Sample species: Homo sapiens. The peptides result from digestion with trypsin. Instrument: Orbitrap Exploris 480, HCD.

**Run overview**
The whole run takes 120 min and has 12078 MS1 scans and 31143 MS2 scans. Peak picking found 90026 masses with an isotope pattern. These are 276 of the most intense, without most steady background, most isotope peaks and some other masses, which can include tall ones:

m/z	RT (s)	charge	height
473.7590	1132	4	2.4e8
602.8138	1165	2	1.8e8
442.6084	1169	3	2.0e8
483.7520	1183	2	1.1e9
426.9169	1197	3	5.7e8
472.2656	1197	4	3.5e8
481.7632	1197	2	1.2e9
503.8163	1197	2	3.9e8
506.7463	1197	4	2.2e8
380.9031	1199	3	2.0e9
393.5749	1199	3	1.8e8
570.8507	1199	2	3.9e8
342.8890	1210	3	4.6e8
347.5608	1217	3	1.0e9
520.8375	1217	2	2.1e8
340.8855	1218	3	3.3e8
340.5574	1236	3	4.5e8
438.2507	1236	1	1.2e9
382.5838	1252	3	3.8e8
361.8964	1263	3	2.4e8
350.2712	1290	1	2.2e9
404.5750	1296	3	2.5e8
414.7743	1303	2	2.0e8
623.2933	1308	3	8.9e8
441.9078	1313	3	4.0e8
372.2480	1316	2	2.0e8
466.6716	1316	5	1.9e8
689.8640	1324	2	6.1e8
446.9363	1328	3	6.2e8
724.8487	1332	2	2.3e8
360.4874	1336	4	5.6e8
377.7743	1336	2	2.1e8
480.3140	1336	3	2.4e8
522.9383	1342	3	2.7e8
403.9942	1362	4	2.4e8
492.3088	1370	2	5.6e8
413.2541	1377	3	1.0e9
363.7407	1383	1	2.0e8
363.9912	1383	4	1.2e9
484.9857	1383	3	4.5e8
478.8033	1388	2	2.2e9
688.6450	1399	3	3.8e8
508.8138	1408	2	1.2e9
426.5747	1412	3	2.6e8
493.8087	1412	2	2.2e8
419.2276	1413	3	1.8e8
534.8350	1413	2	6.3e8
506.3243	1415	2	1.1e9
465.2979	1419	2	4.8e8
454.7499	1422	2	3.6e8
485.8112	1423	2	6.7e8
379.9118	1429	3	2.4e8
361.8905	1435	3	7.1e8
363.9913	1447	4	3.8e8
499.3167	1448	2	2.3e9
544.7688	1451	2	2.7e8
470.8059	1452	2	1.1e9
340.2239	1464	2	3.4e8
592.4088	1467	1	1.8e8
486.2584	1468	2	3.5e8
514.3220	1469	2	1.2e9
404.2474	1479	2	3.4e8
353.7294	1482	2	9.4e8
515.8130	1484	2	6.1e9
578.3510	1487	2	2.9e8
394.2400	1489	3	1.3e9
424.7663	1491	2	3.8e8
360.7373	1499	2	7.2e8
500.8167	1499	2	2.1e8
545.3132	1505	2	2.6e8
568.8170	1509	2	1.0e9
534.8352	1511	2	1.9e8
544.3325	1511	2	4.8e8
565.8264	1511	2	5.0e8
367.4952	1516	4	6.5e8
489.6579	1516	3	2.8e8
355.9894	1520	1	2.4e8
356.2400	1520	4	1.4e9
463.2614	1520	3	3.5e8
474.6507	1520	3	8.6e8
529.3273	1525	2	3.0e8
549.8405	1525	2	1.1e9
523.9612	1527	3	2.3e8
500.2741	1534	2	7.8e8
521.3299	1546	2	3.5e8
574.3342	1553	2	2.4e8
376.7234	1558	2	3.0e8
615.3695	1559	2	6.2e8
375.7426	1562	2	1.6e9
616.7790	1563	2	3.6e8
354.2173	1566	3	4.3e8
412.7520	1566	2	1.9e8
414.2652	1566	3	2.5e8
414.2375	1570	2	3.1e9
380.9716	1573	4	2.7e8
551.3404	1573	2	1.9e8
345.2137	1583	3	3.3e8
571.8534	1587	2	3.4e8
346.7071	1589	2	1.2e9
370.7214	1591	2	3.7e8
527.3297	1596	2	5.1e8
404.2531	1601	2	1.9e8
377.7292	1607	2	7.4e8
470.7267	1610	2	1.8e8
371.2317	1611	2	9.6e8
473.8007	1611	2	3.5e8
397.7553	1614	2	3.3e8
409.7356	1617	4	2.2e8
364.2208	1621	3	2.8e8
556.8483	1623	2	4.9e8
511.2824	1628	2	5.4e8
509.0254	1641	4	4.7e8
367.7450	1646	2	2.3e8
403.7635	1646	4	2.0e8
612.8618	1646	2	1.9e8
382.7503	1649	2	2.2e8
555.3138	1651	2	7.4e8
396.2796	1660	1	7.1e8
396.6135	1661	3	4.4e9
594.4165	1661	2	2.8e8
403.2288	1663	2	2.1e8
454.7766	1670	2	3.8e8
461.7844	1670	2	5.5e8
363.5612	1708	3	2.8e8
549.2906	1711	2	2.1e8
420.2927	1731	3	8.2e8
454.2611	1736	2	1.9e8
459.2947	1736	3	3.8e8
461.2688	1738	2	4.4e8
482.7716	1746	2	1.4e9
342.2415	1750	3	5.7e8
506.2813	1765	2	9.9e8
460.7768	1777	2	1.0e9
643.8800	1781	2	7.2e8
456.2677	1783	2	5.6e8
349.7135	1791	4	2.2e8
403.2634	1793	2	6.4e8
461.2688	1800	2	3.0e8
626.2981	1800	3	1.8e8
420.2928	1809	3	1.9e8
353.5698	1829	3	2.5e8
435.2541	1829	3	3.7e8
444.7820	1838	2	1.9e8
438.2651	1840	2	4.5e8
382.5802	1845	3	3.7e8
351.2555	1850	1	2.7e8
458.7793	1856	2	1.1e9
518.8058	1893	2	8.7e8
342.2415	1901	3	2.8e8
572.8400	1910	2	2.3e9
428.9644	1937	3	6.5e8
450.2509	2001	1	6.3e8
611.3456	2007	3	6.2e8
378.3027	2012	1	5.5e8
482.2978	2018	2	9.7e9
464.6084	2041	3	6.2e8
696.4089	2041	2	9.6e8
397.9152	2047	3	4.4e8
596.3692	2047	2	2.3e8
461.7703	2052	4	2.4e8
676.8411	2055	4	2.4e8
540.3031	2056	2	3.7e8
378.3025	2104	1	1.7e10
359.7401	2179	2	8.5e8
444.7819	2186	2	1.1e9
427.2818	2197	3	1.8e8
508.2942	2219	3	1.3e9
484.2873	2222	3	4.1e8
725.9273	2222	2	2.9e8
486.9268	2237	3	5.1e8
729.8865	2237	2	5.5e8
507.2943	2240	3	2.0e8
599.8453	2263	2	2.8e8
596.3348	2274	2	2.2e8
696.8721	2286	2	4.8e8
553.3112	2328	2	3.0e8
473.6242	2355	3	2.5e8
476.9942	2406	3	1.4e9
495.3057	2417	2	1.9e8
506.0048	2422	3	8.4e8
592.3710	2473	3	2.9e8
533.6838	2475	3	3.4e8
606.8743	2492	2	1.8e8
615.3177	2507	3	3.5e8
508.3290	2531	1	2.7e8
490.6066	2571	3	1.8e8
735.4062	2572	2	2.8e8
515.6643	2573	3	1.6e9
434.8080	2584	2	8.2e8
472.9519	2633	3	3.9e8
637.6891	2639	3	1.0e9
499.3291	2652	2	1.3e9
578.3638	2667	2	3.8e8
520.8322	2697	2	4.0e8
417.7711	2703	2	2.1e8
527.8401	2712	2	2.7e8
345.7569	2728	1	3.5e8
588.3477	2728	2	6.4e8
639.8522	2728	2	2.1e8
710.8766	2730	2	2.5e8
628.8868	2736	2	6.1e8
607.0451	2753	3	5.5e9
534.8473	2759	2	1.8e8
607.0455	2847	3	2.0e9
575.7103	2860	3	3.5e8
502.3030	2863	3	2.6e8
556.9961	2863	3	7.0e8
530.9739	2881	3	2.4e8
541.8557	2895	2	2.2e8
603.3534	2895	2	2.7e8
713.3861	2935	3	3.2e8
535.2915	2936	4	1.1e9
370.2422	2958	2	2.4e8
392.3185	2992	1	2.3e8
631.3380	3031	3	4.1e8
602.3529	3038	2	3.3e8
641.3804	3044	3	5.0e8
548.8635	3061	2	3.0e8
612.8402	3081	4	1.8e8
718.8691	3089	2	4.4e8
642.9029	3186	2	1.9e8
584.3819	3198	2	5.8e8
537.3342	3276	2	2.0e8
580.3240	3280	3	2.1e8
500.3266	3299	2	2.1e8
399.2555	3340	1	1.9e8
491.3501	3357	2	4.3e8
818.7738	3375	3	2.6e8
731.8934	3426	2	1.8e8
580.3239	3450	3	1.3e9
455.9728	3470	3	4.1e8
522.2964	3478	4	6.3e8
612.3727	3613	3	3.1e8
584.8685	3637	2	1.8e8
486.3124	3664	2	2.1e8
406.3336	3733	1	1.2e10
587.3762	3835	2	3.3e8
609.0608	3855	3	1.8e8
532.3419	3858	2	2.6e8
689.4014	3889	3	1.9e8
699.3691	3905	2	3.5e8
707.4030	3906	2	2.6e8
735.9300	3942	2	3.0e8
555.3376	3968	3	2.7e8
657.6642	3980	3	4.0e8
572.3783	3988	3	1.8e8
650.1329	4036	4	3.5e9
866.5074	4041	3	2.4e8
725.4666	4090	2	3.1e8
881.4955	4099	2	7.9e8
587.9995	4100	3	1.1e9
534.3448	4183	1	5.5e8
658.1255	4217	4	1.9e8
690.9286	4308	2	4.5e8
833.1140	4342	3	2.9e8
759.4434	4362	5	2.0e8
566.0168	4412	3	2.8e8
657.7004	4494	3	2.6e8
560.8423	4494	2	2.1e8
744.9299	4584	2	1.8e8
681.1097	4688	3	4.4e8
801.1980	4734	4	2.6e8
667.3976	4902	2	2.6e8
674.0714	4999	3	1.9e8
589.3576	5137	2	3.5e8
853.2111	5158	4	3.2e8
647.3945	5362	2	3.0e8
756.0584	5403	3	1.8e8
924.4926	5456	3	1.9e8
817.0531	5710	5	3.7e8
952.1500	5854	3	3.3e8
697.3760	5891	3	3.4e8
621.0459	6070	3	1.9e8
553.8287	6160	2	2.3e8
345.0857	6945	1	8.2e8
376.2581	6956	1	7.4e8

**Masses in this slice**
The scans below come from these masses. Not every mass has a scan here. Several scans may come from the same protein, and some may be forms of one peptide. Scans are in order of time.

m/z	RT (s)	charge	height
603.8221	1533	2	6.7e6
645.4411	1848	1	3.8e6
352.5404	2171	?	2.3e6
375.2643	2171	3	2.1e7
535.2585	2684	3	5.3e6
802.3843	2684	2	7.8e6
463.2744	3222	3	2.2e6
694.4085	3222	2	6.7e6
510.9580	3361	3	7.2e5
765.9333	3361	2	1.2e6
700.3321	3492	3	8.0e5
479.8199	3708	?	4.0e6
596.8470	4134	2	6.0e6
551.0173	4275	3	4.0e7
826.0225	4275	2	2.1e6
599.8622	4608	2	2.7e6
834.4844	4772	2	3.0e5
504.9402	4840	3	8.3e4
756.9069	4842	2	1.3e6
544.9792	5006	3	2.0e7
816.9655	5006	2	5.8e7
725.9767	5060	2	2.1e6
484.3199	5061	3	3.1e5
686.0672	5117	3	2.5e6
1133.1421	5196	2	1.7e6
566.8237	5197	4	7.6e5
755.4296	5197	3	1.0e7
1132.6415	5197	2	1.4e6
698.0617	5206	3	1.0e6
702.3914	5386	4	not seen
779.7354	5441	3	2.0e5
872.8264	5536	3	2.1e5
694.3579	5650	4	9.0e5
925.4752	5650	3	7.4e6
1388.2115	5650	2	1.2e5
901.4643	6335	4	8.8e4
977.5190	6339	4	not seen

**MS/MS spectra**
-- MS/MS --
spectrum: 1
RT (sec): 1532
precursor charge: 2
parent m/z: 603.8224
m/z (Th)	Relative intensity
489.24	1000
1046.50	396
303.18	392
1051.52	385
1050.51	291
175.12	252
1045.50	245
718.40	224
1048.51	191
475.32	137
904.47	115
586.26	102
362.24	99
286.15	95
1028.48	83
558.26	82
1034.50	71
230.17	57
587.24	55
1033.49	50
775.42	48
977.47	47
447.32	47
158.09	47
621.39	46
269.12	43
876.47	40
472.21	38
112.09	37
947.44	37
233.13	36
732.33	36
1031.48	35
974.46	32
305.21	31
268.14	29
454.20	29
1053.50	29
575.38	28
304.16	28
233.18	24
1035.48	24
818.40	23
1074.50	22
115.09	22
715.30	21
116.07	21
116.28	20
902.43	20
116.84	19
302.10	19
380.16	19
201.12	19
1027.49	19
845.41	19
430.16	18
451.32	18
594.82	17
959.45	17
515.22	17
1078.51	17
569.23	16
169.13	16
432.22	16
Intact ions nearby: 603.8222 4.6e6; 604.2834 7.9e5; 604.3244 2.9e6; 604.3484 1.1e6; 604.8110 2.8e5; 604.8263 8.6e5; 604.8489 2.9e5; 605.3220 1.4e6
Rank 1: [TMTpro]-GIQDGEQR
Certainty: 99%
Other possibilities: none
From: Complement C3 (C3, P01024)
Assignments: y1 (175.12), y2 (303.18), y3 (432.22), y4 (489.24), y6 (732.33), y7 (845.41), b1 (362.24), b2 (475.32), b4 (718.40), b5 (775.42), b6 (904.47), y1-NH3 (158.09), y2-NH3 (286.15), y4-NH3 (472.21), y5-H2O (586.26), y5-NH3 (587.24), y6-NH3 (715.30), a2 (447.32), a3 (575.38), a6 (876.47), precursor-H2O^2+ (594.82), DGE internal (302.10), QDGE internal (430.16), imm. R-NH3 (112.09), cleaved tag (305.21)

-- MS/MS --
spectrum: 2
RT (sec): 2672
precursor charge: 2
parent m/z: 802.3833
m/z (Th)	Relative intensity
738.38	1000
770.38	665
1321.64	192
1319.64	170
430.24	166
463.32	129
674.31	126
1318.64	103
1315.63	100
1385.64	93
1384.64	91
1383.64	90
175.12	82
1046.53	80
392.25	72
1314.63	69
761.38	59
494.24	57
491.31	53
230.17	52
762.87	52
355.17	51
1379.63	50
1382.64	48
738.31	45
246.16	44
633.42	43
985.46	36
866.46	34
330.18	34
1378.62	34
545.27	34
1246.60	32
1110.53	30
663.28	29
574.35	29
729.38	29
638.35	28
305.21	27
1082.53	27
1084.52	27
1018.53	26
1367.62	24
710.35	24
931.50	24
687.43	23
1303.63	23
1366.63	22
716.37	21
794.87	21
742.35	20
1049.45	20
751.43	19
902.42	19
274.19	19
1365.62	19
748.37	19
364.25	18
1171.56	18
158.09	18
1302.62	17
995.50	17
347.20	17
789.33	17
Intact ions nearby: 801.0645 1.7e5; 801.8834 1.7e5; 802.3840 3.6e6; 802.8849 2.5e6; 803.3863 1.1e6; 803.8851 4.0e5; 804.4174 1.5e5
Rank 1: [TMTpro]-SVM[Oxidation]IDEDM[Oxidation]TAR
Certainty: 90%
Other possibilities: none
From: Scaffold protein ILK (ILK, Q13418)
Assignments: y1 (175.12), y2 (246.16), y3 (347.20), y4 (494.24), y6 (738.31), b1 (392.25), b2 (491.31), b3 (638.35), b4 (751.43), b5 (866.46), b6 (995.50), b7 (1110.53), y1-NH3 (158.09), y3-NH3 (330.18), y4-CH4SO (430.24), y5-CH4SO (545.27), y6-CH4SO (674.31), y7-CH4SO (789.33), y8-CH4SO (902.42), y9-CH4SO (1049.45), b3-CH4SO (574.35), b4-CH4SO (687.43), b6-CH4SO (931.50), b7-CH4SO (1046.53), a1 (364.25), a2 (463.32), a7 (1082.53), precursor-CH4SO^2+ (770.38), cleaved tag (305.21)

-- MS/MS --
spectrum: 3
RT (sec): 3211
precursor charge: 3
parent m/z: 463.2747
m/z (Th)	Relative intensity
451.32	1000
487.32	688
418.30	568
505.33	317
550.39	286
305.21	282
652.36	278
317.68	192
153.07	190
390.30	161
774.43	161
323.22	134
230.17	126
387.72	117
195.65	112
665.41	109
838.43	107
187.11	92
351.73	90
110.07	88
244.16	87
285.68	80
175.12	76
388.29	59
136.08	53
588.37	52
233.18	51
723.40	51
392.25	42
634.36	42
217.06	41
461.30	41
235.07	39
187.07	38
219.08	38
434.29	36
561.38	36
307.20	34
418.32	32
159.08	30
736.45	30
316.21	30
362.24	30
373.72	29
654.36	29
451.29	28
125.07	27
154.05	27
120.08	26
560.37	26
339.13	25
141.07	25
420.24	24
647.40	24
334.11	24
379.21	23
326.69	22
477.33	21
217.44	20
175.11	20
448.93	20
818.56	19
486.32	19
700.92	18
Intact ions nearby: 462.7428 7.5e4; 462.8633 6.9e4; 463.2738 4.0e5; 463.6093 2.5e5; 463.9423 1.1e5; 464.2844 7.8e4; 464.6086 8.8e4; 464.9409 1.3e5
Rank 1: [TMTpro]-ISM[Oxidation]ADVK[TMTpro]
Certainty: 99%
Other possibilities: none
From: Scaffold protein ILK (ILK, Q13418)
Assignments: y1 (451.32), y2 (550.39), y3 (665.41), y4 (736.45), b1 (418.30), b2 (505.33), b3 (652.36), b4 (723.40), b5 (838.43), y1-NH3 (434.29), y3-H2O (647.40), b2-H2O (487.32), b3-CH4SO (588.37), b3-H2O (634.36), b5-CH4SO (774.43), a1 (390.30), a2 (477.33), AD-CO internal (159.08), AD internal (187.07), SM[Oxidation]-H2O internal (217.06), M[Oxidation]A internal (219.08), SM[Oxidation] internal (235.07), M[Oxidation]AD internal (334.11), cleaved tag (305.21)

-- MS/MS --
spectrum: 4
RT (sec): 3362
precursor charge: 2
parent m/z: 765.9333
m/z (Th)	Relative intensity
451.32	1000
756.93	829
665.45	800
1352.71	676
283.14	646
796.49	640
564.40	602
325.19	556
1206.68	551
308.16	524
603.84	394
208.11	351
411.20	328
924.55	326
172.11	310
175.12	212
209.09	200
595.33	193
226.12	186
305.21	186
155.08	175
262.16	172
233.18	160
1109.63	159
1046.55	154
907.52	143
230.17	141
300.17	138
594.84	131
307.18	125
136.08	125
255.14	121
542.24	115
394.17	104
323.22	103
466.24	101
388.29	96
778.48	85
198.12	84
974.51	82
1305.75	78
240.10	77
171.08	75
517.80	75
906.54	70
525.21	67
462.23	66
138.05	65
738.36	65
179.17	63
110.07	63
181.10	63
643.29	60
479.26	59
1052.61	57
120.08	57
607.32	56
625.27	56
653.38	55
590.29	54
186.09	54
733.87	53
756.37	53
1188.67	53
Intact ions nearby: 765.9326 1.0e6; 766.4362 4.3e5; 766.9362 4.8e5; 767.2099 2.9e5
Rank 1: QPVPGQQMTLK[TMTpro]
Certainty: 99%
Other possibilities: none
From: Complement C3 (C3, P01024)
Assignments: y1 (451.32), y2 (564.40), y3 (665.45), y4 (796.49), y5 (924.55), y6 (1052.61), y7 (1109.63), y8 (1206.68), y8^2+ (603.84), y9 (1305.75), y9^2+ (653.38), b2 (226.12), b3 (325.19), b5 (479.26), b6 (607.32), y4-H2O (778.48), y5-H2O (906.54), y5-NH3 (907.52), y6-H2O^2+ (517.80), y8-H2O (1188.67), y8-H2O^2+ (594.84), y8-NH3^2+ (595.33), b2-H2O (208.11), b2-NH3 (209.09), b3-H2O (307.18), b3-NH3 (308.16), b5-NH3 (462.23), b6-NH3 (590.29), a2 (198.12), precursor-H2O^2+ (756.93), PG internal (155.08), GQ internal (186.09), PGQ internal (283.14), PGQQ internal (411.20), PGQQM internal (542.24), PGQQMT internal (643.29), cleaved tag (305.21)

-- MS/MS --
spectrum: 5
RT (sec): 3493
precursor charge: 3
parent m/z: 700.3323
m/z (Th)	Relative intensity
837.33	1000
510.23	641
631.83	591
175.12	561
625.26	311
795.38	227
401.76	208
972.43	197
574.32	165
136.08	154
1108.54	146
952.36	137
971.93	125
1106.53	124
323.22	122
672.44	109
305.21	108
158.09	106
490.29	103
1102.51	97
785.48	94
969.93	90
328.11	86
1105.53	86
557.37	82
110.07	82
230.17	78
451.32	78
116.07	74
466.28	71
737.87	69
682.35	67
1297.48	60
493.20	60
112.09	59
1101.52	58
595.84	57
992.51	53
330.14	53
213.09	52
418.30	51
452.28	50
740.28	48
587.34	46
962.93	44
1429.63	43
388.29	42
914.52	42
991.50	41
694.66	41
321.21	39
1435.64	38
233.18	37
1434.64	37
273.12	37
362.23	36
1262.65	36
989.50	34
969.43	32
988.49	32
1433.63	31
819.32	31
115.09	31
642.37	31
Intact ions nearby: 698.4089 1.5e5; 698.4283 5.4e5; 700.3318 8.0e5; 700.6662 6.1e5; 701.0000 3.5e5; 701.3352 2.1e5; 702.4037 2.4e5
Rank 1: [TMTpro]-IRLDETDDPDDYGDR
Certainty: 99%
Other possibilities: none
From: Calpain-1 catalytic subunit (CAPN1, P07384)
Assignments: y1 (175.12), y4 (510.23), y5 (625.26), y6 (740.28), y7 (837.33), y8 (952.36), y11 (1297.48), b1 (418.30), b4^2+ (401.76), b5^2+ (466.28), b7^2+ (574.32), b8 (1262.65), b8^2+ (631.83), b10^2+ (737.87), b11^2+ (795.38), y1-NH3 (158.09), y2-NH3 (273.12), y3-NH3 (330.14), y4-NH3 (493.20), y7-H2O (819.32), b2-NH3 (557.37), b4-NH3 (785.48), b5-NH3 (914.52), precursor-NH3^3+ (694.66), DP internal (213.09), DDP internal (328.11), imm. R-NH3 (112.09), imm. Y (136.08), cleaved tag (305.21)

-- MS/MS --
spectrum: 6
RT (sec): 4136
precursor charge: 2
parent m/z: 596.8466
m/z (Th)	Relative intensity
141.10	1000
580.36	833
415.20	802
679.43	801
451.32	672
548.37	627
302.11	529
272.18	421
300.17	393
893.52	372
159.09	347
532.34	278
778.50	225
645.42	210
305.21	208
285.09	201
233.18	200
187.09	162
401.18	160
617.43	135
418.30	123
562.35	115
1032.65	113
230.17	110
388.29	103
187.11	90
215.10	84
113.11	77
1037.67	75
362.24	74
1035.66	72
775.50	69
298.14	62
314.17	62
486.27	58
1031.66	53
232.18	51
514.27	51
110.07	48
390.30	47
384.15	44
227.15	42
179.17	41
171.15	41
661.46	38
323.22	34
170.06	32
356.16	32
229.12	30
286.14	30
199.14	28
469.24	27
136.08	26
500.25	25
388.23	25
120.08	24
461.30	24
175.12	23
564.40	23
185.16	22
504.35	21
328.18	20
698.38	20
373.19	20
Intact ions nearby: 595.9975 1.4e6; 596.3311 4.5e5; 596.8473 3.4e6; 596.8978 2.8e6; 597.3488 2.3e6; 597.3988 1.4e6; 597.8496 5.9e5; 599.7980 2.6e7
Rank 1: IWDVVEK[TMTpro]
Certainty: 98%
Other possibilities: none
From: Complement C3 (C3, P01024)
Assignments: y1 (451.32), y2 (580.36), y3 (679.43), y4 (778.50), y5 (893.52), b2 (300.17), b3 (415.20), b4 (514.27), y2-H2O (562.35), a2 (272.18), a4 (486.27), VV-CO internal (171.15), DV-CO internal (187.11), VV internal (199.14), DV internal (215.10), VE internal (229.12), WD internal (302.11), DVV internal (314.17), VVE internal (328.18), WDV internal (401.18), WDVV internal (500.25), imm. W (159.09), cleaved tag (305.21)

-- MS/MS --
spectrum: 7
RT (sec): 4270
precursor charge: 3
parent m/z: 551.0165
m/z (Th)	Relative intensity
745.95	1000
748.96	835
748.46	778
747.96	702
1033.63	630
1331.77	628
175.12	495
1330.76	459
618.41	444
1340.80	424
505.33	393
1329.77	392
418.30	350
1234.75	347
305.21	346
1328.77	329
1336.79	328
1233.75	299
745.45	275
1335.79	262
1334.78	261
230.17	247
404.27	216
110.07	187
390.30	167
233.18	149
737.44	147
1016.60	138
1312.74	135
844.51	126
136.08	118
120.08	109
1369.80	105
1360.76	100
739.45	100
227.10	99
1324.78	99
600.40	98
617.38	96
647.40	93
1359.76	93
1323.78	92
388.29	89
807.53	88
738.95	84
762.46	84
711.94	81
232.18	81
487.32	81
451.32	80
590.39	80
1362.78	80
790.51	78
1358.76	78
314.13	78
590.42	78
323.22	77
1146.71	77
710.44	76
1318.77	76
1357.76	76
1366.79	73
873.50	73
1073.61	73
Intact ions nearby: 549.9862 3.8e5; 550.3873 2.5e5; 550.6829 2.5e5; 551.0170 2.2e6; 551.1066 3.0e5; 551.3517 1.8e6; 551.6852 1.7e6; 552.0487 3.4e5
Rank 1: [TMTpro]-ISLPESLK[TMTpro]R
Certainty: 98%
Other possibilities: none
From: Complement C3 (C3, P01024)
Assignments: y1 (175.12), y4 (807.53), y4^2+ (404.27), y6 (1033.63), y7 (1146.71), y8 (1233.75), y8^2+ (617.38), b1 (418.30), b2 (505.33), b3 (618.41), b5 (844.51), y2-NH3 (590.39), y4-NH3 (790.51), y6-NH3 (1016.60), b2-H2O (487.32), b3-H2O (600.40), a1 (390.30), a3 (590.42), PES internal (314.13), ESLK[TMTpro] internal (762.46), cleaved tag (305.21), y8 13C (1234.75)

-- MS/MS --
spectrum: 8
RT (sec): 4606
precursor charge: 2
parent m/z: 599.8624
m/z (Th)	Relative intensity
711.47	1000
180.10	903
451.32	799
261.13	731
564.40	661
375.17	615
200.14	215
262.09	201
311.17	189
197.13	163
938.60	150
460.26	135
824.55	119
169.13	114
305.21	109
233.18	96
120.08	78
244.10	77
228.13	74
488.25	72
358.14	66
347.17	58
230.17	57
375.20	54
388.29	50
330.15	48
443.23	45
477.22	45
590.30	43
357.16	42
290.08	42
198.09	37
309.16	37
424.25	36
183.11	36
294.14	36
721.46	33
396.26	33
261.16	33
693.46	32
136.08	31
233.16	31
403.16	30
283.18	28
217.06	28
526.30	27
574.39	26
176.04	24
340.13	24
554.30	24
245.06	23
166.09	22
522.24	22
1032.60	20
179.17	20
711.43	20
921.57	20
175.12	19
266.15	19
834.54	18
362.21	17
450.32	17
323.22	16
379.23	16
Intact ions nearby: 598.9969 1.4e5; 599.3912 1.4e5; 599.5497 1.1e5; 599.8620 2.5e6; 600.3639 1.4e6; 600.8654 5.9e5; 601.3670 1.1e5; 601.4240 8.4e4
Rank 1: LM[Oxidation]NIFLK[TMTpro]
Certainty: 99%
Other possibilities: none
From: Complement C3 (C3, P01024)
Assignments: y1 (451.32), y2 (564.40), y3 (711.47), y4 (824.55), y5 (938.60), b2 (261.13), b3 (375.17), b4 (488.25), y3-H2O (693.46), y5-NH3 (921.57), b2-CH4SO (197.13), b3-CH4SO (311.17), b3-H2O (357.16), b3-NH3 (358.14), b4-CH4SO (424.25), a3 (347.17), a4 (460.26), NI-CO internal (200.14), NI internal (228.13), IF-CO internal (233.16), IF internal (261.16), M[Oxidation]N internal (262.09), M[Oxidation]NIF internal (522.24), imm. F (120.08), cleaved tag (305.21)

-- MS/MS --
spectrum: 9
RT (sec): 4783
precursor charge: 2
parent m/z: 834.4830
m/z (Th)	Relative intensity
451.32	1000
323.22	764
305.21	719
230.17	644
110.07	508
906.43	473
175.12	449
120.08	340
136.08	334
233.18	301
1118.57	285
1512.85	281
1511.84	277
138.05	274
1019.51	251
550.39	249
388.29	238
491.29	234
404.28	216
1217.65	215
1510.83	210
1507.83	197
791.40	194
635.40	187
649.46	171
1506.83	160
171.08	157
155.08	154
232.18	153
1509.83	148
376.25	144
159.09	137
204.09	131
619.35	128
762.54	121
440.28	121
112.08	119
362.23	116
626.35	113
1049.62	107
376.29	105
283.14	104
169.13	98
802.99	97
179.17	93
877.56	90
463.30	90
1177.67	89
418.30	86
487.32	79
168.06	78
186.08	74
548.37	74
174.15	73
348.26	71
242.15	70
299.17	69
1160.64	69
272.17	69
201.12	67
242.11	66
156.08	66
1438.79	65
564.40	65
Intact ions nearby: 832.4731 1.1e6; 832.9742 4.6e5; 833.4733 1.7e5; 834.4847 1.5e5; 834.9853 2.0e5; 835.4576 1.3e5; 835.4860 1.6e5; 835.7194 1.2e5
Rank 1: [TMTpro]-WQGN[Deamidated]DIVVK[TMTpro]
Certainty: 98%
Other possibilities: none
From: Scaffold protein ILK (ILK, Q13418)
Assignments: y1 (451.32), y2 (550.39), y3 (649.46), y4 (762.54), y5 (877.56), y7 (1049.62), y8 (1177.67), b1 (491.29), b2 (619.35), b4 (791.40), b5 (906.43), b6 (1019.51), b7 (1118.57), b8 (1217.65), y8-NH3 (1160.64), a1 (463.30), imm. W (159.09), cleaved tag (305.21)

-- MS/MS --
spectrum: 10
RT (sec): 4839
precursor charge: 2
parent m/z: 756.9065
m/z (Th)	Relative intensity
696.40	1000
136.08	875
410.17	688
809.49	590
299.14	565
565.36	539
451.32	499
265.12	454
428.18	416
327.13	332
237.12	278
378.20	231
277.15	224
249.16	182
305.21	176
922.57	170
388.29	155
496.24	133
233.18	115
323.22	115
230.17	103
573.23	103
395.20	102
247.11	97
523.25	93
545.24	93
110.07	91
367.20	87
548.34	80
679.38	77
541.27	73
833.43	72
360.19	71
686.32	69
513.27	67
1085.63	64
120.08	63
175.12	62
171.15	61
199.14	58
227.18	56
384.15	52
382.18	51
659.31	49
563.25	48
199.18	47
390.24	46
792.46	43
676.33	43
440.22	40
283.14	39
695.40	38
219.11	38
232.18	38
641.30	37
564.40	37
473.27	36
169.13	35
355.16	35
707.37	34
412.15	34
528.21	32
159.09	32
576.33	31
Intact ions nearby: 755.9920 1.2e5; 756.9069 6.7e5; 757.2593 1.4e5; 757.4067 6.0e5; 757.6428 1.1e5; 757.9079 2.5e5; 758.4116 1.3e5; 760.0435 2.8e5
Rank 1: YYTYLIMNK[TMTpro]
Certainty: 99%
Other possibilities: none
From: Complement C3 (C3, P01024)
Assignments: y1 (451.32), y2 (565.36), y3 (696.40), y4 (809.49), y5 (922.57), y6 (1085.63), b2 (327.13), b3 (428.18), y2-NH3 (548.34), y3-NH3 (679.38), y4-NH3 (792.46), b3-H2O (410.17), b4-H2O (573.23), b5-H2O (686.32), a2 (299.14), LI-CO internal (199.18), LI internal (227.18), YT-CO internal (237.12), YT-H2O internal (247.11), YL-CO internal (249.16), YT internal (265.12), YL internal (277.15), TYL-H2O internal (360.19), TYL internal (378.20), YLI internal (390.24), YTYL internal (541.27), imm. Y (136.08), cleaved tag (305.21)

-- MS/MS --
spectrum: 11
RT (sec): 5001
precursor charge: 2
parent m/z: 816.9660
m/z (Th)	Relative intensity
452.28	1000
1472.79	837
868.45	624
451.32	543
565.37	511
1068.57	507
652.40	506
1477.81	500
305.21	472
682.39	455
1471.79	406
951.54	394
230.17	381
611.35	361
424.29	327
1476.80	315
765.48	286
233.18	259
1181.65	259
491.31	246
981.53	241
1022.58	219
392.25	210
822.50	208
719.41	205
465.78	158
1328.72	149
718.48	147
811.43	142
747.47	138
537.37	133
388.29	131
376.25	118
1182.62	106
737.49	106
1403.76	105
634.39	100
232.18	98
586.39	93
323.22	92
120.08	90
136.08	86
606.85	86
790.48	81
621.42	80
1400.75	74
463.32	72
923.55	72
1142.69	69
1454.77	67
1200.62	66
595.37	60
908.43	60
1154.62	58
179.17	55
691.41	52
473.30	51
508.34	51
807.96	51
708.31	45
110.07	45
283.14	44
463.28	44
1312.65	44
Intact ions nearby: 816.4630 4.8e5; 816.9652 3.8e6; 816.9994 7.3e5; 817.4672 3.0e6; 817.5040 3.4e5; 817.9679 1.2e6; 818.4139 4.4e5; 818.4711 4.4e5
Rank 1: [TMTpro]-FISLGEAC[Carbamidomethyl]K[TMTpro]
Certainty: 99%
Other possibilities: none
From: Complement C3 (C3, P01024)
Assignments: y1 (451.32), y2 (611.35), y3 (682.39), y4 (811.43), y5 (868.45), y6 (981.53), y7 (1068.57), y8 (1181.65), b1 (452.28), b2 (565.37), b3 (652.40), b4 (765.48), b5 (822.50), b6 (951.54), b7 (1022.58), b8 (1182.62), b3-H2O (634.39), b4-H2O (747.47), a1 (424.29), a2 (537.37), a4 (737.49), a6 (923.55), a8 (1154.62), precursor-H2O^2+ (807.96), imm. F (120.08), cleaved tag (305.21)

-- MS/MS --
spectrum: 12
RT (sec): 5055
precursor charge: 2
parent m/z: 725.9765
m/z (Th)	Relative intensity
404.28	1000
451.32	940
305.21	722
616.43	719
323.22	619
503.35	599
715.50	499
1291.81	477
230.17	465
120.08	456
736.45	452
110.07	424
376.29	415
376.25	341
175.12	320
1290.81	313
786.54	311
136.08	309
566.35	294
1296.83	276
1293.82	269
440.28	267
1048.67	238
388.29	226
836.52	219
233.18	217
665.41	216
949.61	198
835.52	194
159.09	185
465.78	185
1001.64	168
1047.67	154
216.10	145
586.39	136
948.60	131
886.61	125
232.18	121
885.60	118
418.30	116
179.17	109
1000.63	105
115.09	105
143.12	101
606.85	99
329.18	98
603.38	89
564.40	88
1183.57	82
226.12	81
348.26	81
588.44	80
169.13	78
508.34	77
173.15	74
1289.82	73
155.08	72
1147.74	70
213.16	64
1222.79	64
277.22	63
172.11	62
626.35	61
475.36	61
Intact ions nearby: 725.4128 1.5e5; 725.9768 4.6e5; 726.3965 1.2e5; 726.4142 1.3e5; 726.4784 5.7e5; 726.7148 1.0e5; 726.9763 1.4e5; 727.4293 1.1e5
Rank 1: [TMTpro]-VVLVAVDK[TMTpro]
Certainty: 99%
Other possibilities: none
From: Complement C3 (C3, P01024)
Assignments: y1 (451.32), y2 (566.35), y3 (665.41), y4 (736.45), y5 (835.52), y6 (948.60), y7 (1047.67), b1 (404.28), b2 (503.35), b3 (616.43), b4 (715.50), b5 (786.54), b6 (885.60), b7 (1000.63), a1 (376.29), a2 (475.36), a3 (588.44), VL internal (213.16), cleaved tag (305.21), b6 13C (886.61)

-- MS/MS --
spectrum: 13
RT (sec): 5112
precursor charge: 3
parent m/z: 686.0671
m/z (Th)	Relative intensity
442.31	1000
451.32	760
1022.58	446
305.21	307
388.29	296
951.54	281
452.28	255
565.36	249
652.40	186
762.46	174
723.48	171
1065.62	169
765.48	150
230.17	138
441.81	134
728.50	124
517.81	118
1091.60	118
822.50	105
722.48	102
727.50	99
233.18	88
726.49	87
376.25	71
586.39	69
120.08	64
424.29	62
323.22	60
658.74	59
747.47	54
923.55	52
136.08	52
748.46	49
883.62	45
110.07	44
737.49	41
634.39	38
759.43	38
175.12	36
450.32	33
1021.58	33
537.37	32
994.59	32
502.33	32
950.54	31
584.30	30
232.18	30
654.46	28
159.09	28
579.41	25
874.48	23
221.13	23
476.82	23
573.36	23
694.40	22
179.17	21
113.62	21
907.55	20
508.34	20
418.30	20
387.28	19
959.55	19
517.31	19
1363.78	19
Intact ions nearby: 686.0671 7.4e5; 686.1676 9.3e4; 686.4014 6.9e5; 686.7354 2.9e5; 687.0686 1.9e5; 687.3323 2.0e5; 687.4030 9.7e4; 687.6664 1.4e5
Against scan 11, the neutral mass is about 423.26 Da heavier. Recurring here: that scan's b1, b2, b3, b4, b5, b6, b7 and y1.
Rank 1: [TMTpro]-FISLGEAC[Trioxidation]K[TMTpro]K[TMTpro]
Certainty: 90%
Other possibilities: none
From: Complement C3 (C3, P01024)
Assignments: y1 (451.32), y2 (883.62), y2^2+ (442.31), y3^2+ (517.81), b1 (452.28), b2 (565.36), b3 (652.40), b4 (765.48), b5 (822.50), b6 (951.54), b7 (1022.58), b3-H2O (634.39), b4-H2O (747.47), a1 (424.29), a2 (537.37), a4 (737.49), a6 (923.55), a7 (994.59), C[Trioxidation]K[TMTpro] internal (584.30), imm. F (120.08), cleaved tag (305.21)

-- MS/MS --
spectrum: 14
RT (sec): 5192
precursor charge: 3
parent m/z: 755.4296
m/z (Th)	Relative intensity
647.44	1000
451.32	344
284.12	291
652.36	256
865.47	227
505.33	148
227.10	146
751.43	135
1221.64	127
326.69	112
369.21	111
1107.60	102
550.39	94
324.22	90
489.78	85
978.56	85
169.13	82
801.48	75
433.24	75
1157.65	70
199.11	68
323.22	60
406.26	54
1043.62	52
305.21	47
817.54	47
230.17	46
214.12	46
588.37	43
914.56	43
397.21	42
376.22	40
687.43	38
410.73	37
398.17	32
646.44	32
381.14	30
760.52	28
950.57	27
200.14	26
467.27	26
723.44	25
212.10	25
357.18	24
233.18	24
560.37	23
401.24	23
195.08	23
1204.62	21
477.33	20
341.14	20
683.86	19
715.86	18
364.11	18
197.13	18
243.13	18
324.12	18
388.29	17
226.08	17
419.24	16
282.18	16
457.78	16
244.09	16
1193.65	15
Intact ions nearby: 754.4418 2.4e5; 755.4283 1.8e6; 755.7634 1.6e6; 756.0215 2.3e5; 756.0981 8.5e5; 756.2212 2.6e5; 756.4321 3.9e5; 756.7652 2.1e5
Rank 1: [TMTpro]-TVM[Oxidation]VNIENPEGIPVK[TMTpro]
Certainty: 99%
Other possibilities: none
From: Complement C3 (C3, P01024)
Assignments: y1 (451.32), y2 (550.39), y3 (647.44), y3^2+ (324.22), y4 (760.52), y5 (817.54), b1 (406.26), b2 (505.33), b3 (652.36), b4 (751.43), b5 (865.47), b6 (978.56), b7 (1107.60), b8 (1221.64), b3-CH4SO (588.37), b4-CH4SO (687.43), b5-CH4SO (801.48), b6-CH4SO (914.56), b8-CH4SO (1157.65), b8-NH3 (1204.62), a2 (477.33), a4 (723.44), a6 (950.57), a8 (1193.65), PV-CO internal (169.13), PV internal (197.13), PE-CO internal (199.11), NP internal (212.10), VN internal (214.12), EN-H2O internal (226.08), PE internal (227.10), IE internal (243.13), EN internal (244.09), PEG internal (284.12), ENP internal (341.14), NIE internal (357.18), PEGI internal (397.21), NPEG internal (398.17), cleaved tag (305.21)

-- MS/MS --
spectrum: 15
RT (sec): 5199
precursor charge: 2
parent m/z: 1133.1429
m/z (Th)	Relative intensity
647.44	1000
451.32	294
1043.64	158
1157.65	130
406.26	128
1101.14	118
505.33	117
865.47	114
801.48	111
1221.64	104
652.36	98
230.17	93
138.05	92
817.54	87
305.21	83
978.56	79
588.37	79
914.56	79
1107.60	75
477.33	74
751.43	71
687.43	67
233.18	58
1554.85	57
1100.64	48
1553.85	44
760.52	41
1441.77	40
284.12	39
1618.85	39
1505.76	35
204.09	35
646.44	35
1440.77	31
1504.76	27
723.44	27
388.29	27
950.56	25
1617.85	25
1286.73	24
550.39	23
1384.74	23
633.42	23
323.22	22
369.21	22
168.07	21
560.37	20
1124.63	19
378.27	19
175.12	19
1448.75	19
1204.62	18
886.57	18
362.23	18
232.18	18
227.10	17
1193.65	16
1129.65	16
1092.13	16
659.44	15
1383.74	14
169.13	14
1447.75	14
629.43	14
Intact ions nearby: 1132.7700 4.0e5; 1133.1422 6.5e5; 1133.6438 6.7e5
Rank 1: [TMTpro]-TVM[Oxidation]VNIENPEGIPVK[TMTpro] selected as M+1
Certainty: 99%
Other possibilities: none
From: Complement C3 (C3, P01024)
Assignments: y1 (451.32), y2 (550.39), y3 (647.44), y4 (760.52), y5 (817.54), y7 (1043.64), y9 (1286.73), b1 (406.26), b2 (505.33), b3 (652.36), b4 (751.43), b5 (865.47), b6 (978.56), b7 (1107.60), b8 (1221.64), b10 (1447.75), b11 (1504.76), b12 (1617.85), y3-H2O (629.43), b3-CH4SO (588.37), b4-CH4SO (687.43), b5-CH4SO (801.48), b6-CH4SO (914.56), b8-CH4SO (1157.65), b8-NH3 (1204.62), b10-CH4SO (1383.74), b11-CH4SO (1440.77), b12-CH4SO (1553.85), a1 (378.27), a2 (477.33), a4 (723.44), a6 (950.56), a8 (1193.65), precursor-CH4SO^2+ (1100.64), PE internal (227.10), PEG internal (284.12), cleaved tag (305.21), precursor-CH4SO^2+ 13C (1101.14), b10-CH4SO 13C (1384.74), b11-CH4SO 13C (1441.77), b10 13C (1448.75), b11 13C (1505.76), b12-CH4SO 13C (1554.85), b12 13C (1618.85)

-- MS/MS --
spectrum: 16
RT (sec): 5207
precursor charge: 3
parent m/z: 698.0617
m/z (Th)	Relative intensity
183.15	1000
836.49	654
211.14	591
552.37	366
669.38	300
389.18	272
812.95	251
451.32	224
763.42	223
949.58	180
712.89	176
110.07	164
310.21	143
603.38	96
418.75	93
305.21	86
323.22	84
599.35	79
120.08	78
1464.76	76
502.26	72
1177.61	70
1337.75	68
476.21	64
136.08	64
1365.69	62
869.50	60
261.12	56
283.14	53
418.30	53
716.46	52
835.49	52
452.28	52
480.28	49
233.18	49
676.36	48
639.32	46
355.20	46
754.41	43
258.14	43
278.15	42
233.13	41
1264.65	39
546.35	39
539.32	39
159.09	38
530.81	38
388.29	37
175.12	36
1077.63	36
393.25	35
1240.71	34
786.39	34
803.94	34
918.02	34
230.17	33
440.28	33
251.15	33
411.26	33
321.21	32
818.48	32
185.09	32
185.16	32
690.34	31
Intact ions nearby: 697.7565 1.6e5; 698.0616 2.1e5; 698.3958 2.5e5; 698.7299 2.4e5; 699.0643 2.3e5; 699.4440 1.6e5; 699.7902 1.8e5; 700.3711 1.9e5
Rank 1: SGIPIVTSPYQIHFTK[TMTpro]
Certainty: 99%
Other possibilities: none
From: Complement C3 (C3, P01024)
Assignments: y1 (451.32), y2 (552.37), y4 (836.49), y4^2+ (418.75), y5 (949.58), y6 (1077.63), y6^2+ (539.32), y8 (1337.75), y8^2+ (669.38), y9^2+ (712.89), y10^2+ (763.42), y11^2+ (812.95), y12^2+ (869.50), y13^2+ (918.02), b3 (258.14), b4 (355.20), y4-H2O (818.48), y6-NH3^2+ (530.81), y10-H2O^2+ (754.41), y11-H2O^2+ (803.94), IP-CO internal (183.15), SP internal (185.09), IP internal (211.14), PY-CO internal (233.13), IH internal (251.15), PY internal (261.12), PIV internal (310.21), PYQ internal (389.18), PIVT internal (411.26), SPYQ internal (476.21), PYQI internal (502.26), PYQIH internal (639.32), PYQIHF internal (786.39), imm. H (110.07), imm. F (120.08), imm. Y (136.08), cleaved tag (305.21)

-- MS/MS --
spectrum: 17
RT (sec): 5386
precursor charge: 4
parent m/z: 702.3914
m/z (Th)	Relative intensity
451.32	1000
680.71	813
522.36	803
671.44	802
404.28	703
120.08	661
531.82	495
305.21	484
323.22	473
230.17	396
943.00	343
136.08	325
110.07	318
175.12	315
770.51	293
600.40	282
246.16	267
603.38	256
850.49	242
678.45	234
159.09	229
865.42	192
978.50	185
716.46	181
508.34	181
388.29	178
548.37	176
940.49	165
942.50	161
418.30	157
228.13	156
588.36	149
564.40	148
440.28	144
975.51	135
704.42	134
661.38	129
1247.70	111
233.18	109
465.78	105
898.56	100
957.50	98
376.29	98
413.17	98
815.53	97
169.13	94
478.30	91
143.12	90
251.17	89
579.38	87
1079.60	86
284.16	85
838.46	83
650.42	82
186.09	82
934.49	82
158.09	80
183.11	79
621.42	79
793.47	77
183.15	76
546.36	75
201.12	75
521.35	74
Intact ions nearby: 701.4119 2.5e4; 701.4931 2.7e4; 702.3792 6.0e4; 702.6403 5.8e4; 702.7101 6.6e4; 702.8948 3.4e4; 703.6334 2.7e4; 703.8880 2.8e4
Rank 1: [TMTpro]-VPVAVQGEDTVQSLTQGDGVAK[TMTpro]
Certainty: 99%
Other possibilities: none
From: Complement C3 (C3, P01024)
Assignments: y1 (451.32), y2 (522.36), y3 (621.42), y4 (678.45), y5 (793.47), y6 (850.49), y8 (1079.60), b1 (404.28), b3 (600.40), b4 (671.44), b5 (770.51), b6 (898.56), a1 (376.29), GVA internal (228.13), cleaved tag (305.21)

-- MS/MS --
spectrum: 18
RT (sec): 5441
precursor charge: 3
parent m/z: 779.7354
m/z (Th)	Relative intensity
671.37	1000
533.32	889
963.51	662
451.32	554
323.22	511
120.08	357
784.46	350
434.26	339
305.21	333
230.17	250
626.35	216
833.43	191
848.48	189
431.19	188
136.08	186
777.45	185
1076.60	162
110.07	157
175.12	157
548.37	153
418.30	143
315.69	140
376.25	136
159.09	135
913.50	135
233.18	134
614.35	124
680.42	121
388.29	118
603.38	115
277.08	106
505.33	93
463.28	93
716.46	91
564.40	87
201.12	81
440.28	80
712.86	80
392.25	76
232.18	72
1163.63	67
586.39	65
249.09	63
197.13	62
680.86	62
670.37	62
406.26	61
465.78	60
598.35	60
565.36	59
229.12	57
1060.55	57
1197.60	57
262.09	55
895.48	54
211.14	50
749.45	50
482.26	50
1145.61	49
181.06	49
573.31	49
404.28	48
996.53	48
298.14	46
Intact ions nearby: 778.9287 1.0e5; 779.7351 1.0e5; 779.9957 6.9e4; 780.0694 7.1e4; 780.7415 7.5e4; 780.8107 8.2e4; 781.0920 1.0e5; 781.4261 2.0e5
Rank 1: [TMTpro]-EVPFADLSNM[Oxidation]EIGM[Dioxidation]K[TMTpro]
Certainty: 90%
Other possibilities: none
From: Scaffold protein ILK (ILK, Q13418)
Assignments: y1 (451.32), y2 (614.35), y3 (671.37), y4 (784.46), y5 (913.50), b1 (434.26), b2 (533.32), b4 (777.45), b5 (848.48), b6 (963.51), b7 (1076.60), b8 (1163.63), y5-H2O (895.48), y6-CH4SO (996.53), y8-CH4SO (1197.60), b8-H2O (1145.61), a1 (406.26), a2 (505.33), a4 (749.45), VP internal (197.13), LS internal (201.12), DL internal (229.12), M[Oxidation]E-CO internal (249.09), NM[Oxidation] internal (262.09), M[Oxidation]E internal (277.08), PFAD internal (431.19), imm. F (120.08), cleaved tag (305.21)

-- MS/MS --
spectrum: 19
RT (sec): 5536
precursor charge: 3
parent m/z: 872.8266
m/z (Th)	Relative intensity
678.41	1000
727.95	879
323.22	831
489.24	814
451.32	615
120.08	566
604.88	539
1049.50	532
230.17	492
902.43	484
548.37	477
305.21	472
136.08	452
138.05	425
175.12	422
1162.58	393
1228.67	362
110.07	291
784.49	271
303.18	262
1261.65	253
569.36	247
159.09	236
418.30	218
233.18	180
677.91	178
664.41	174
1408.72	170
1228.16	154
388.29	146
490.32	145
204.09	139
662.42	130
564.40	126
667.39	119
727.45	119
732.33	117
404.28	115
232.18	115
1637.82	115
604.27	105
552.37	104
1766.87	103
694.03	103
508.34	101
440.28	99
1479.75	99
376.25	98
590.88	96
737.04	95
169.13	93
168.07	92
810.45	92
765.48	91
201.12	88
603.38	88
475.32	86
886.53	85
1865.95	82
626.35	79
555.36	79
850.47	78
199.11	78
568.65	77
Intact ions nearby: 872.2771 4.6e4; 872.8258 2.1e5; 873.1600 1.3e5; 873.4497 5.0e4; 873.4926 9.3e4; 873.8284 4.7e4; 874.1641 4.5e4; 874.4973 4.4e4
Relative to scan 1, this peptide measures about 1409.83 Da heavier. The peaks in common include scan 1's y1, y2, y4 and y6.
Rank 1: [TMTpro]-K[TMTpro]VE[Methyl]GTAFVIFGIQDGEQR
Certainty: 85%
Other possibilities: none
From: Complement C3 (C3, P01024)
Assignments: y1 (175.12), y2 (303.18), y4 (489.24), y5 (604.27), y6 (732.33), y8 (902.43), y9 (1049.50), y10 (1162.58), y11 (1261.65), y12 (1408.72), y13 (1479.75), y15 (1637.82), b3^2+ (490.32), b5^2+ (569.36), b6^2+ (604.88), b7^2+ (678.41), b8^2+ (727.95), b9^2+ (784.49), b11^2+ (886.53), imm. F (120.08), cleaved tag (305.21)

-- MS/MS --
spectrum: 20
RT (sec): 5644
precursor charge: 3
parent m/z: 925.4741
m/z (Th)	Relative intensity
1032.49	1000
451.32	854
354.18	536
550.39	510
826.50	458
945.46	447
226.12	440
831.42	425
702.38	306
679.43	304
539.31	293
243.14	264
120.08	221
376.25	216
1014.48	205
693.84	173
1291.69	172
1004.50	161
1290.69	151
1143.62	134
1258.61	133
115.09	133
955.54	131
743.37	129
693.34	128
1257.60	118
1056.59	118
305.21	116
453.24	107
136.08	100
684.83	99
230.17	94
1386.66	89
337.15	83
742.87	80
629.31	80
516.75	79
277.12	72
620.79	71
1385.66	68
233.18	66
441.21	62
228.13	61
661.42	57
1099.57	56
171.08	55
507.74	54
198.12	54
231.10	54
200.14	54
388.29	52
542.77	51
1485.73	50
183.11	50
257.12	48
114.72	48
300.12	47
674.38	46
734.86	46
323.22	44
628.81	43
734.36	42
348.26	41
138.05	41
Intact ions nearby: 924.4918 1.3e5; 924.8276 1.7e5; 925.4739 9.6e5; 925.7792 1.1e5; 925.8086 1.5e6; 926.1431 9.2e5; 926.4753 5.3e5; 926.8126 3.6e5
Rank 1: [TMTpro]-AYYENSPQQVFSTEFEVK[TMTpro]
Certainty: 99%
Other possibilities: none
From: Complement C3 (C3, P01024)
Assignments: y1 (451.32), y2 (550.39), y3 (679.43), y4 (826.50), y5 (955.54), y6 (1056.59), y7 (1143.62), y8 (1290.69), b1 (376.25), b2 (539.31), b3 (702.38), b4 (831.42), b5 (945.46), b6 (1032.49), b8 (1257.60), b9 (1385.66), y3-H2O (661.42), b6-H2O (1014.48), a1 (348.26), a3 (674.38), a6 (1004.50), PQ-CO internal (198.12), QV-CO internal (200.14), PQ internal (226.12), QV internal (228.13), TE internal (231.10), QQ internal (257.12), EF internal (277.12), PQQ internal (354.18), SPQQ internal (441.21), PQQV internal (453.24), imm. F (120.08), imm. Y (136.08), cleaved tag (305.21), b8 13C (1258.61), y8 13C (1291.69), b9 13C (1386.66)

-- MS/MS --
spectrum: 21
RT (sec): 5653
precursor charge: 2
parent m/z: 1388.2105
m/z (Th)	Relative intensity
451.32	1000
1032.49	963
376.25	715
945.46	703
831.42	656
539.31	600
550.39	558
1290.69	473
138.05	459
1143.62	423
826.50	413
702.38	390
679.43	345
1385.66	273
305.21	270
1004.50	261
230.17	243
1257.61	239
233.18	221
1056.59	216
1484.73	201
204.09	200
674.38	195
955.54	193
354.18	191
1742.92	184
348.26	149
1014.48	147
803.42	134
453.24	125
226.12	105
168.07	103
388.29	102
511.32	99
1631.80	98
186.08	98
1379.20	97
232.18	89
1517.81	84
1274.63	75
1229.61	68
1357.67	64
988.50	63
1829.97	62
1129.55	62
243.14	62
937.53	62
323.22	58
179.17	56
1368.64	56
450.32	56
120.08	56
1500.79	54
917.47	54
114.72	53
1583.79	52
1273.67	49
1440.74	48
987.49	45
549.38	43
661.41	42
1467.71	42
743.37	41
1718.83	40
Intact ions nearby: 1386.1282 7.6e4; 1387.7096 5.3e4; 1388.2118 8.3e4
Rank 1: [TMTpro]-AYYENSPQQVFSTEFEVK[TMTpro] selected as M+1
Certainty: 99%
Other possibilities: none
From: Complement C3 (C3, P01024)
Assignments: y1 (451.32), y2 (550.39), y3 (679.43), y4 (826.50), y5 (955.54), y6 (1056.59), y7 (1143.62), y8 (1290.69), y10 (1517.81), y12 (1742.92), b1 (376.25), b2 (539.31), b3 (702.38), b4 (831.42), b5 (945.46), b6 (1032.49), b7 (1129.55), b8 (1257.61), b9 (1385.66), b10 (1484.73), b11 (1631.80), b12 (1718.83), y3-H2O (661.41), y5-H2O (937.53), y10-NH3 (1500.79), b6-H2O (1014.48), b9-NH3 (1368.64), b10-NH3 (1467.71), a1 (348.26), a2 (511.32), a3 (674.38), a4 (803.42), a5 (917.47), a6 (1004.50), a8 (1229.61), a9 (1357.67), precursor-NH3^2+ (1379.20), PQ internal (226.12), PQQ internal (354.18), PQQV internal (453.24), imm. F (120.08), cleaved tag (305.21)

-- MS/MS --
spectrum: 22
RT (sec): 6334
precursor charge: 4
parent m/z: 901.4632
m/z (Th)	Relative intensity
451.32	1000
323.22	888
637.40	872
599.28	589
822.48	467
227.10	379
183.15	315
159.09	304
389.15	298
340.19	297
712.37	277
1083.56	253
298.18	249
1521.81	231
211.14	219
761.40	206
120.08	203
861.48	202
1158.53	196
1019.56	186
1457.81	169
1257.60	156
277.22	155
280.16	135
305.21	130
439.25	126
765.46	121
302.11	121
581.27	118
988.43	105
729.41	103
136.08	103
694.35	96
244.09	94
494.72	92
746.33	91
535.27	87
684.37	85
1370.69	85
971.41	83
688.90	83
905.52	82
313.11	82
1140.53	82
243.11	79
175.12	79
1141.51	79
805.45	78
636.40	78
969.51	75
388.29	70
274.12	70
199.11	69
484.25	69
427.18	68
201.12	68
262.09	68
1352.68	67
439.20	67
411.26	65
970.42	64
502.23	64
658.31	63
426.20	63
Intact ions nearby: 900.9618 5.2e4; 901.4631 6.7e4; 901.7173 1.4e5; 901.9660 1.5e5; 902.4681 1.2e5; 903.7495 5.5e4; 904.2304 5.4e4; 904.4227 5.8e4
Rank 1: QDSLSSQNQLGVLPLSWDIPELVNM[Oxidation]GQWK[TMTpro]
Certainty: 90%
Other possibilities: none
From: Complement C3 (C3, P01024)
Assignments: y1 (451.32), y2 (637.40), y3 (765.46), y4 (822.48), y5 (969.51), y6 (1083.56), y10 (1521.81), y10^2+ (761.40), b2 (244.09), b7 (746.33), b9 (988.43), b11 (1158.53), b12 (1257.60), b13 (1370.69), y4-NH3 (805.45), y5-CH4SO (905.52), y6-CH4SO (1019.56), y10-CH4SO (1457.81), y10-CH4SO^2+ (729.41), b3-H2O (313.11), b4-H2O (426.20), b4-NH3 (427.18), b9-H2O (970.42), b9-NH3 (971.41), b11-H2O (1140.53), b11-NH3 (1141.51), b13-H2O (1352.68), LP-CO internal (183.15), PE-CO internal (199.11), SL internal (201.12), LP internal (211.14), PE internal (227.10), QN internal (243.11), NM[Oxidation] internal (262.09), SW internal (274.12), PLS-H2O internal (280.16), PLS internal (298.18), WD internal (302.11), IPE internal (340.19), SWD internal (389.15), LPLS internal (411.26), PELV internal (439.25), QNQL internal (484.25), LSWD internal (502.23), PLSWD internal (599.28), PLSWDI internal (712.37), imm. W (159.09), cleaved tag (305.21)

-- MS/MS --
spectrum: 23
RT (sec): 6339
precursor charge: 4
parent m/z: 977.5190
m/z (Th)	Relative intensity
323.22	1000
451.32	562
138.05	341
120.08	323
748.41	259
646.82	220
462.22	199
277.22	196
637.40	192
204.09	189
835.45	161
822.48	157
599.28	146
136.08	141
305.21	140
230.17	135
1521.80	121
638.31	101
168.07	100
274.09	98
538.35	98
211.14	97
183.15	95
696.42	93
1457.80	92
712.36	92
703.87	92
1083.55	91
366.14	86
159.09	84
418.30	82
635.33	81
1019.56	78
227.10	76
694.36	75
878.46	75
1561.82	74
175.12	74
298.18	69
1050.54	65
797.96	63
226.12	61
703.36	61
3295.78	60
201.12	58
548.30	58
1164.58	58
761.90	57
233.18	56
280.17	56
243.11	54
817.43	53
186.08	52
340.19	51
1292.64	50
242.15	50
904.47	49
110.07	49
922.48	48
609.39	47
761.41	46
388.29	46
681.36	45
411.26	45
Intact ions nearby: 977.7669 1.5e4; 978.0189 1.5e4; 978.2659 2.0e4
Relative to scan 22, the neutral mass is about 304.22 Da heavier. Shared peaks include that scan's y1, y2, y4, y6, y10 and y10^2+. Shifted by that mass: that scan's b7 to 1050.54, b9 to 1292.64, b12 to 1561.82.
Rank 1: [TMTpro]-QDSLSSQNQLGVLPLSWDIPELVNM[Oxidation]GQWK[TMTpro]
Certainty: 99%
Other possibilities: none
From: Complement C3 (C3, P01024)
Assignments: y1 (451.32), y2 (637.40), y4 (822.48), y6 (1083.55), y10 (1521.80), y10^2+ (761.41), b2 (548.30), b3 (635.33), b4 (748.41), b5 (835.45), b6 (922.48), b7 (1050.54), b8 (1164.58), b9 (1292.64), b12 (1561.82), y6-CH4SO (1019.56), y9-H2O^2+ (703.87), y10-CH4SO (1457.80), y27-CH4SO (3295.78), b5-H2O (817.43), b6-H2O (904.47), PLS-H2O internal (280.17), PLS internal (298.18), IPE internal (340.19), LPLS internal (411.26), PLSWD internal (599.28), PLSWDI internal (712.36), imm. W (159.09), cleaved tag (305.21), y10^2+ 13C (761.90)

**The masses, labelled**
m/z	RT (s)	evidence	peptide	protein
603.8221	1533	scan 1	[TMTpro]-GIQDGEQR	C3
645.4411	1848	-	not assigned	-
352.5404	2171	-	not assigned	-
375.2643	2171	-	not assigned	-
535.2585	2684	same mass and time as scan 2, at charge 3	[TMTpro]-SVM[Oxidation]IDEDM[Oxidation]TAR	ILK
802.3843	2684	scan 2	[TMTpro]-SVM[Oxidation]IDEDM[Oxidation]TAR	ILK
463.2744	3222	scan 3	[TMTpro]-ISM[Oxidation]ADVK[TMTpro]	ILK
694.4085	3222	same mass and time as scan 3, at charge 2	[TMTpro]-ISM[Oxidation]ADVK[TMTpro]	ILK
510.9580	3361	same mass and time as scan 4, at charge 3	QPVPGQQMTLK[TMTpro]	C3
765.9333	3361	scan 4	QPVPGQQMTLK[TMTpro]	C3
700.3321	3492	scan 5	[TMTpro]-IRLDETDDPDDYGDR	CAPN1
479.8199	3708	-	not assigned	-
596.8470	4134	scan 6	IWDVVEK[TMTpro]	C3
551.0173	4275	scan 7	[TMTpro]-ISLPESLK[TMTpro]R	C3
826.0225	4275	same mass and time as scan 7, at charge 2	[TMTpro]-ISLPESLK[TMTpro]R	C3
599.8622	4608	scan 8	LM[Oxidation]NIFLK[TMTpro]	C3
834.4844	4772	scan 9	[TMTpro]-WQGN[Deamidated]DIVVK[TMTpro]	ILK
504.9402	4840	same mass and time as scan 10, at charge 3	YYTYLIMNK[TMTpro]	C3
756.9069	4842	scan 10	YYTYLIMNK[TMTpro]	C3
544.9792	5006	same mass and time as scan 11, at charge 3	[TMTpro]-FISLGEAC[Carbamidomethyl]K[TMTpro]	C3
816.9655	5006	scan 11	[TMTpro]-FISLGEAC[Carbamidomethyl]K[TMTpro]	C3
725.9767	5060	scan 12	[TMTpro]-VVLVAVDK[TMTpro]	C3
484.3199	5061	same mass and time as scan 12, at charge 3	[TMTpro]-VVLVAVDK[TMTpro]	C3
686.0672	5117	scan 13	[TMTpro]-FISLGEAC[Trioxidation]K[TMTpro]K[TMTpro]	C3
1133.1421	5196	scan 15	[TMTpro]-TVM[Oxidation]VNIENPEGIPVK[TMTpro] selected as M+1	C3
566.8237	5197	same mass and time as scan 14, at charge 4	[TMTpro]-TVM[Oxidation]VNIENPEGIPVK[TMTpro]	C3
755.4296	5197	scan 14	[TMTpro]-TVM[Oxidation]VNIENPEGIPVK[TMTpro]	C3
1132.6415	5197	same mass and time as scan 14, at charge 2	[TMTpro]-TVM[Oxidation]VNIENPEGIPVK[TMTpro]	C3
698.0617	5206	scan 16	SGIPIVTSPYQIHFTK[TMTpro]	C3
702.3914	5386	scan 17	[TMTpro]-VPVAVQGEDTVQSLTQGDGVAK[TMTpro]	C3
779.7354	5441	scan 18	[TMTpro]-EVPFADLSNM[Oxidation]EIGM[Dioxidation]K[TMTpro]	ILK
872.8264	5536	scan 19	[TMTpro]-K[TMTpro]VE[Methyl]GTAFVIFGIQDGEQR	C3
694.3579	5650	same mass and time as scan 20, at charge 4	[TMTpro]-AYYENSPQQVFSTEFEVK[TMTpro]	C3
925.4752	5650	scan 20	[TMTpro]-AYYENSPQQVFSTEFEVK[TMTpro]	C3
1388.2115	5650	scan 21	[TMTpro]-AYYENSPQQVFSTEFEVK[TMTpro] selected as M+1	C3
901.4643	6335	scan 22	QDSLSSQNQLGVLPLSWDIPELVNM[Oxidation]GQWK[TMTpro]	C3
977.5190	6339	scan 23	[TMTpro]-QDSLSSQNQLGVLPLSWDIPELVNM[Oxidation]GQWK[TMTpro]	C3

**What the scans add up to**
- Scans 1, 4, 6, 7, 8, 10, 11, 12, 13, 14, 15, 16, 17, 19, 20, 21, 22 and 23: 15 peptides of Complement C3 (C3, P01024). These scans cover residues 162-205, 208-225, 264-290, 344-359, 387-408, 489-497, 574-584, 593-600, 616-622, 713-722 and 790-796 of its 1663 residues.
- Scans 2, 3, 9 and 18: 4 peptides of Scaffold protein ILK (ILK, Q13418). These scans cover residues 212-220, 324-341 and 389-403 of its 452 residues.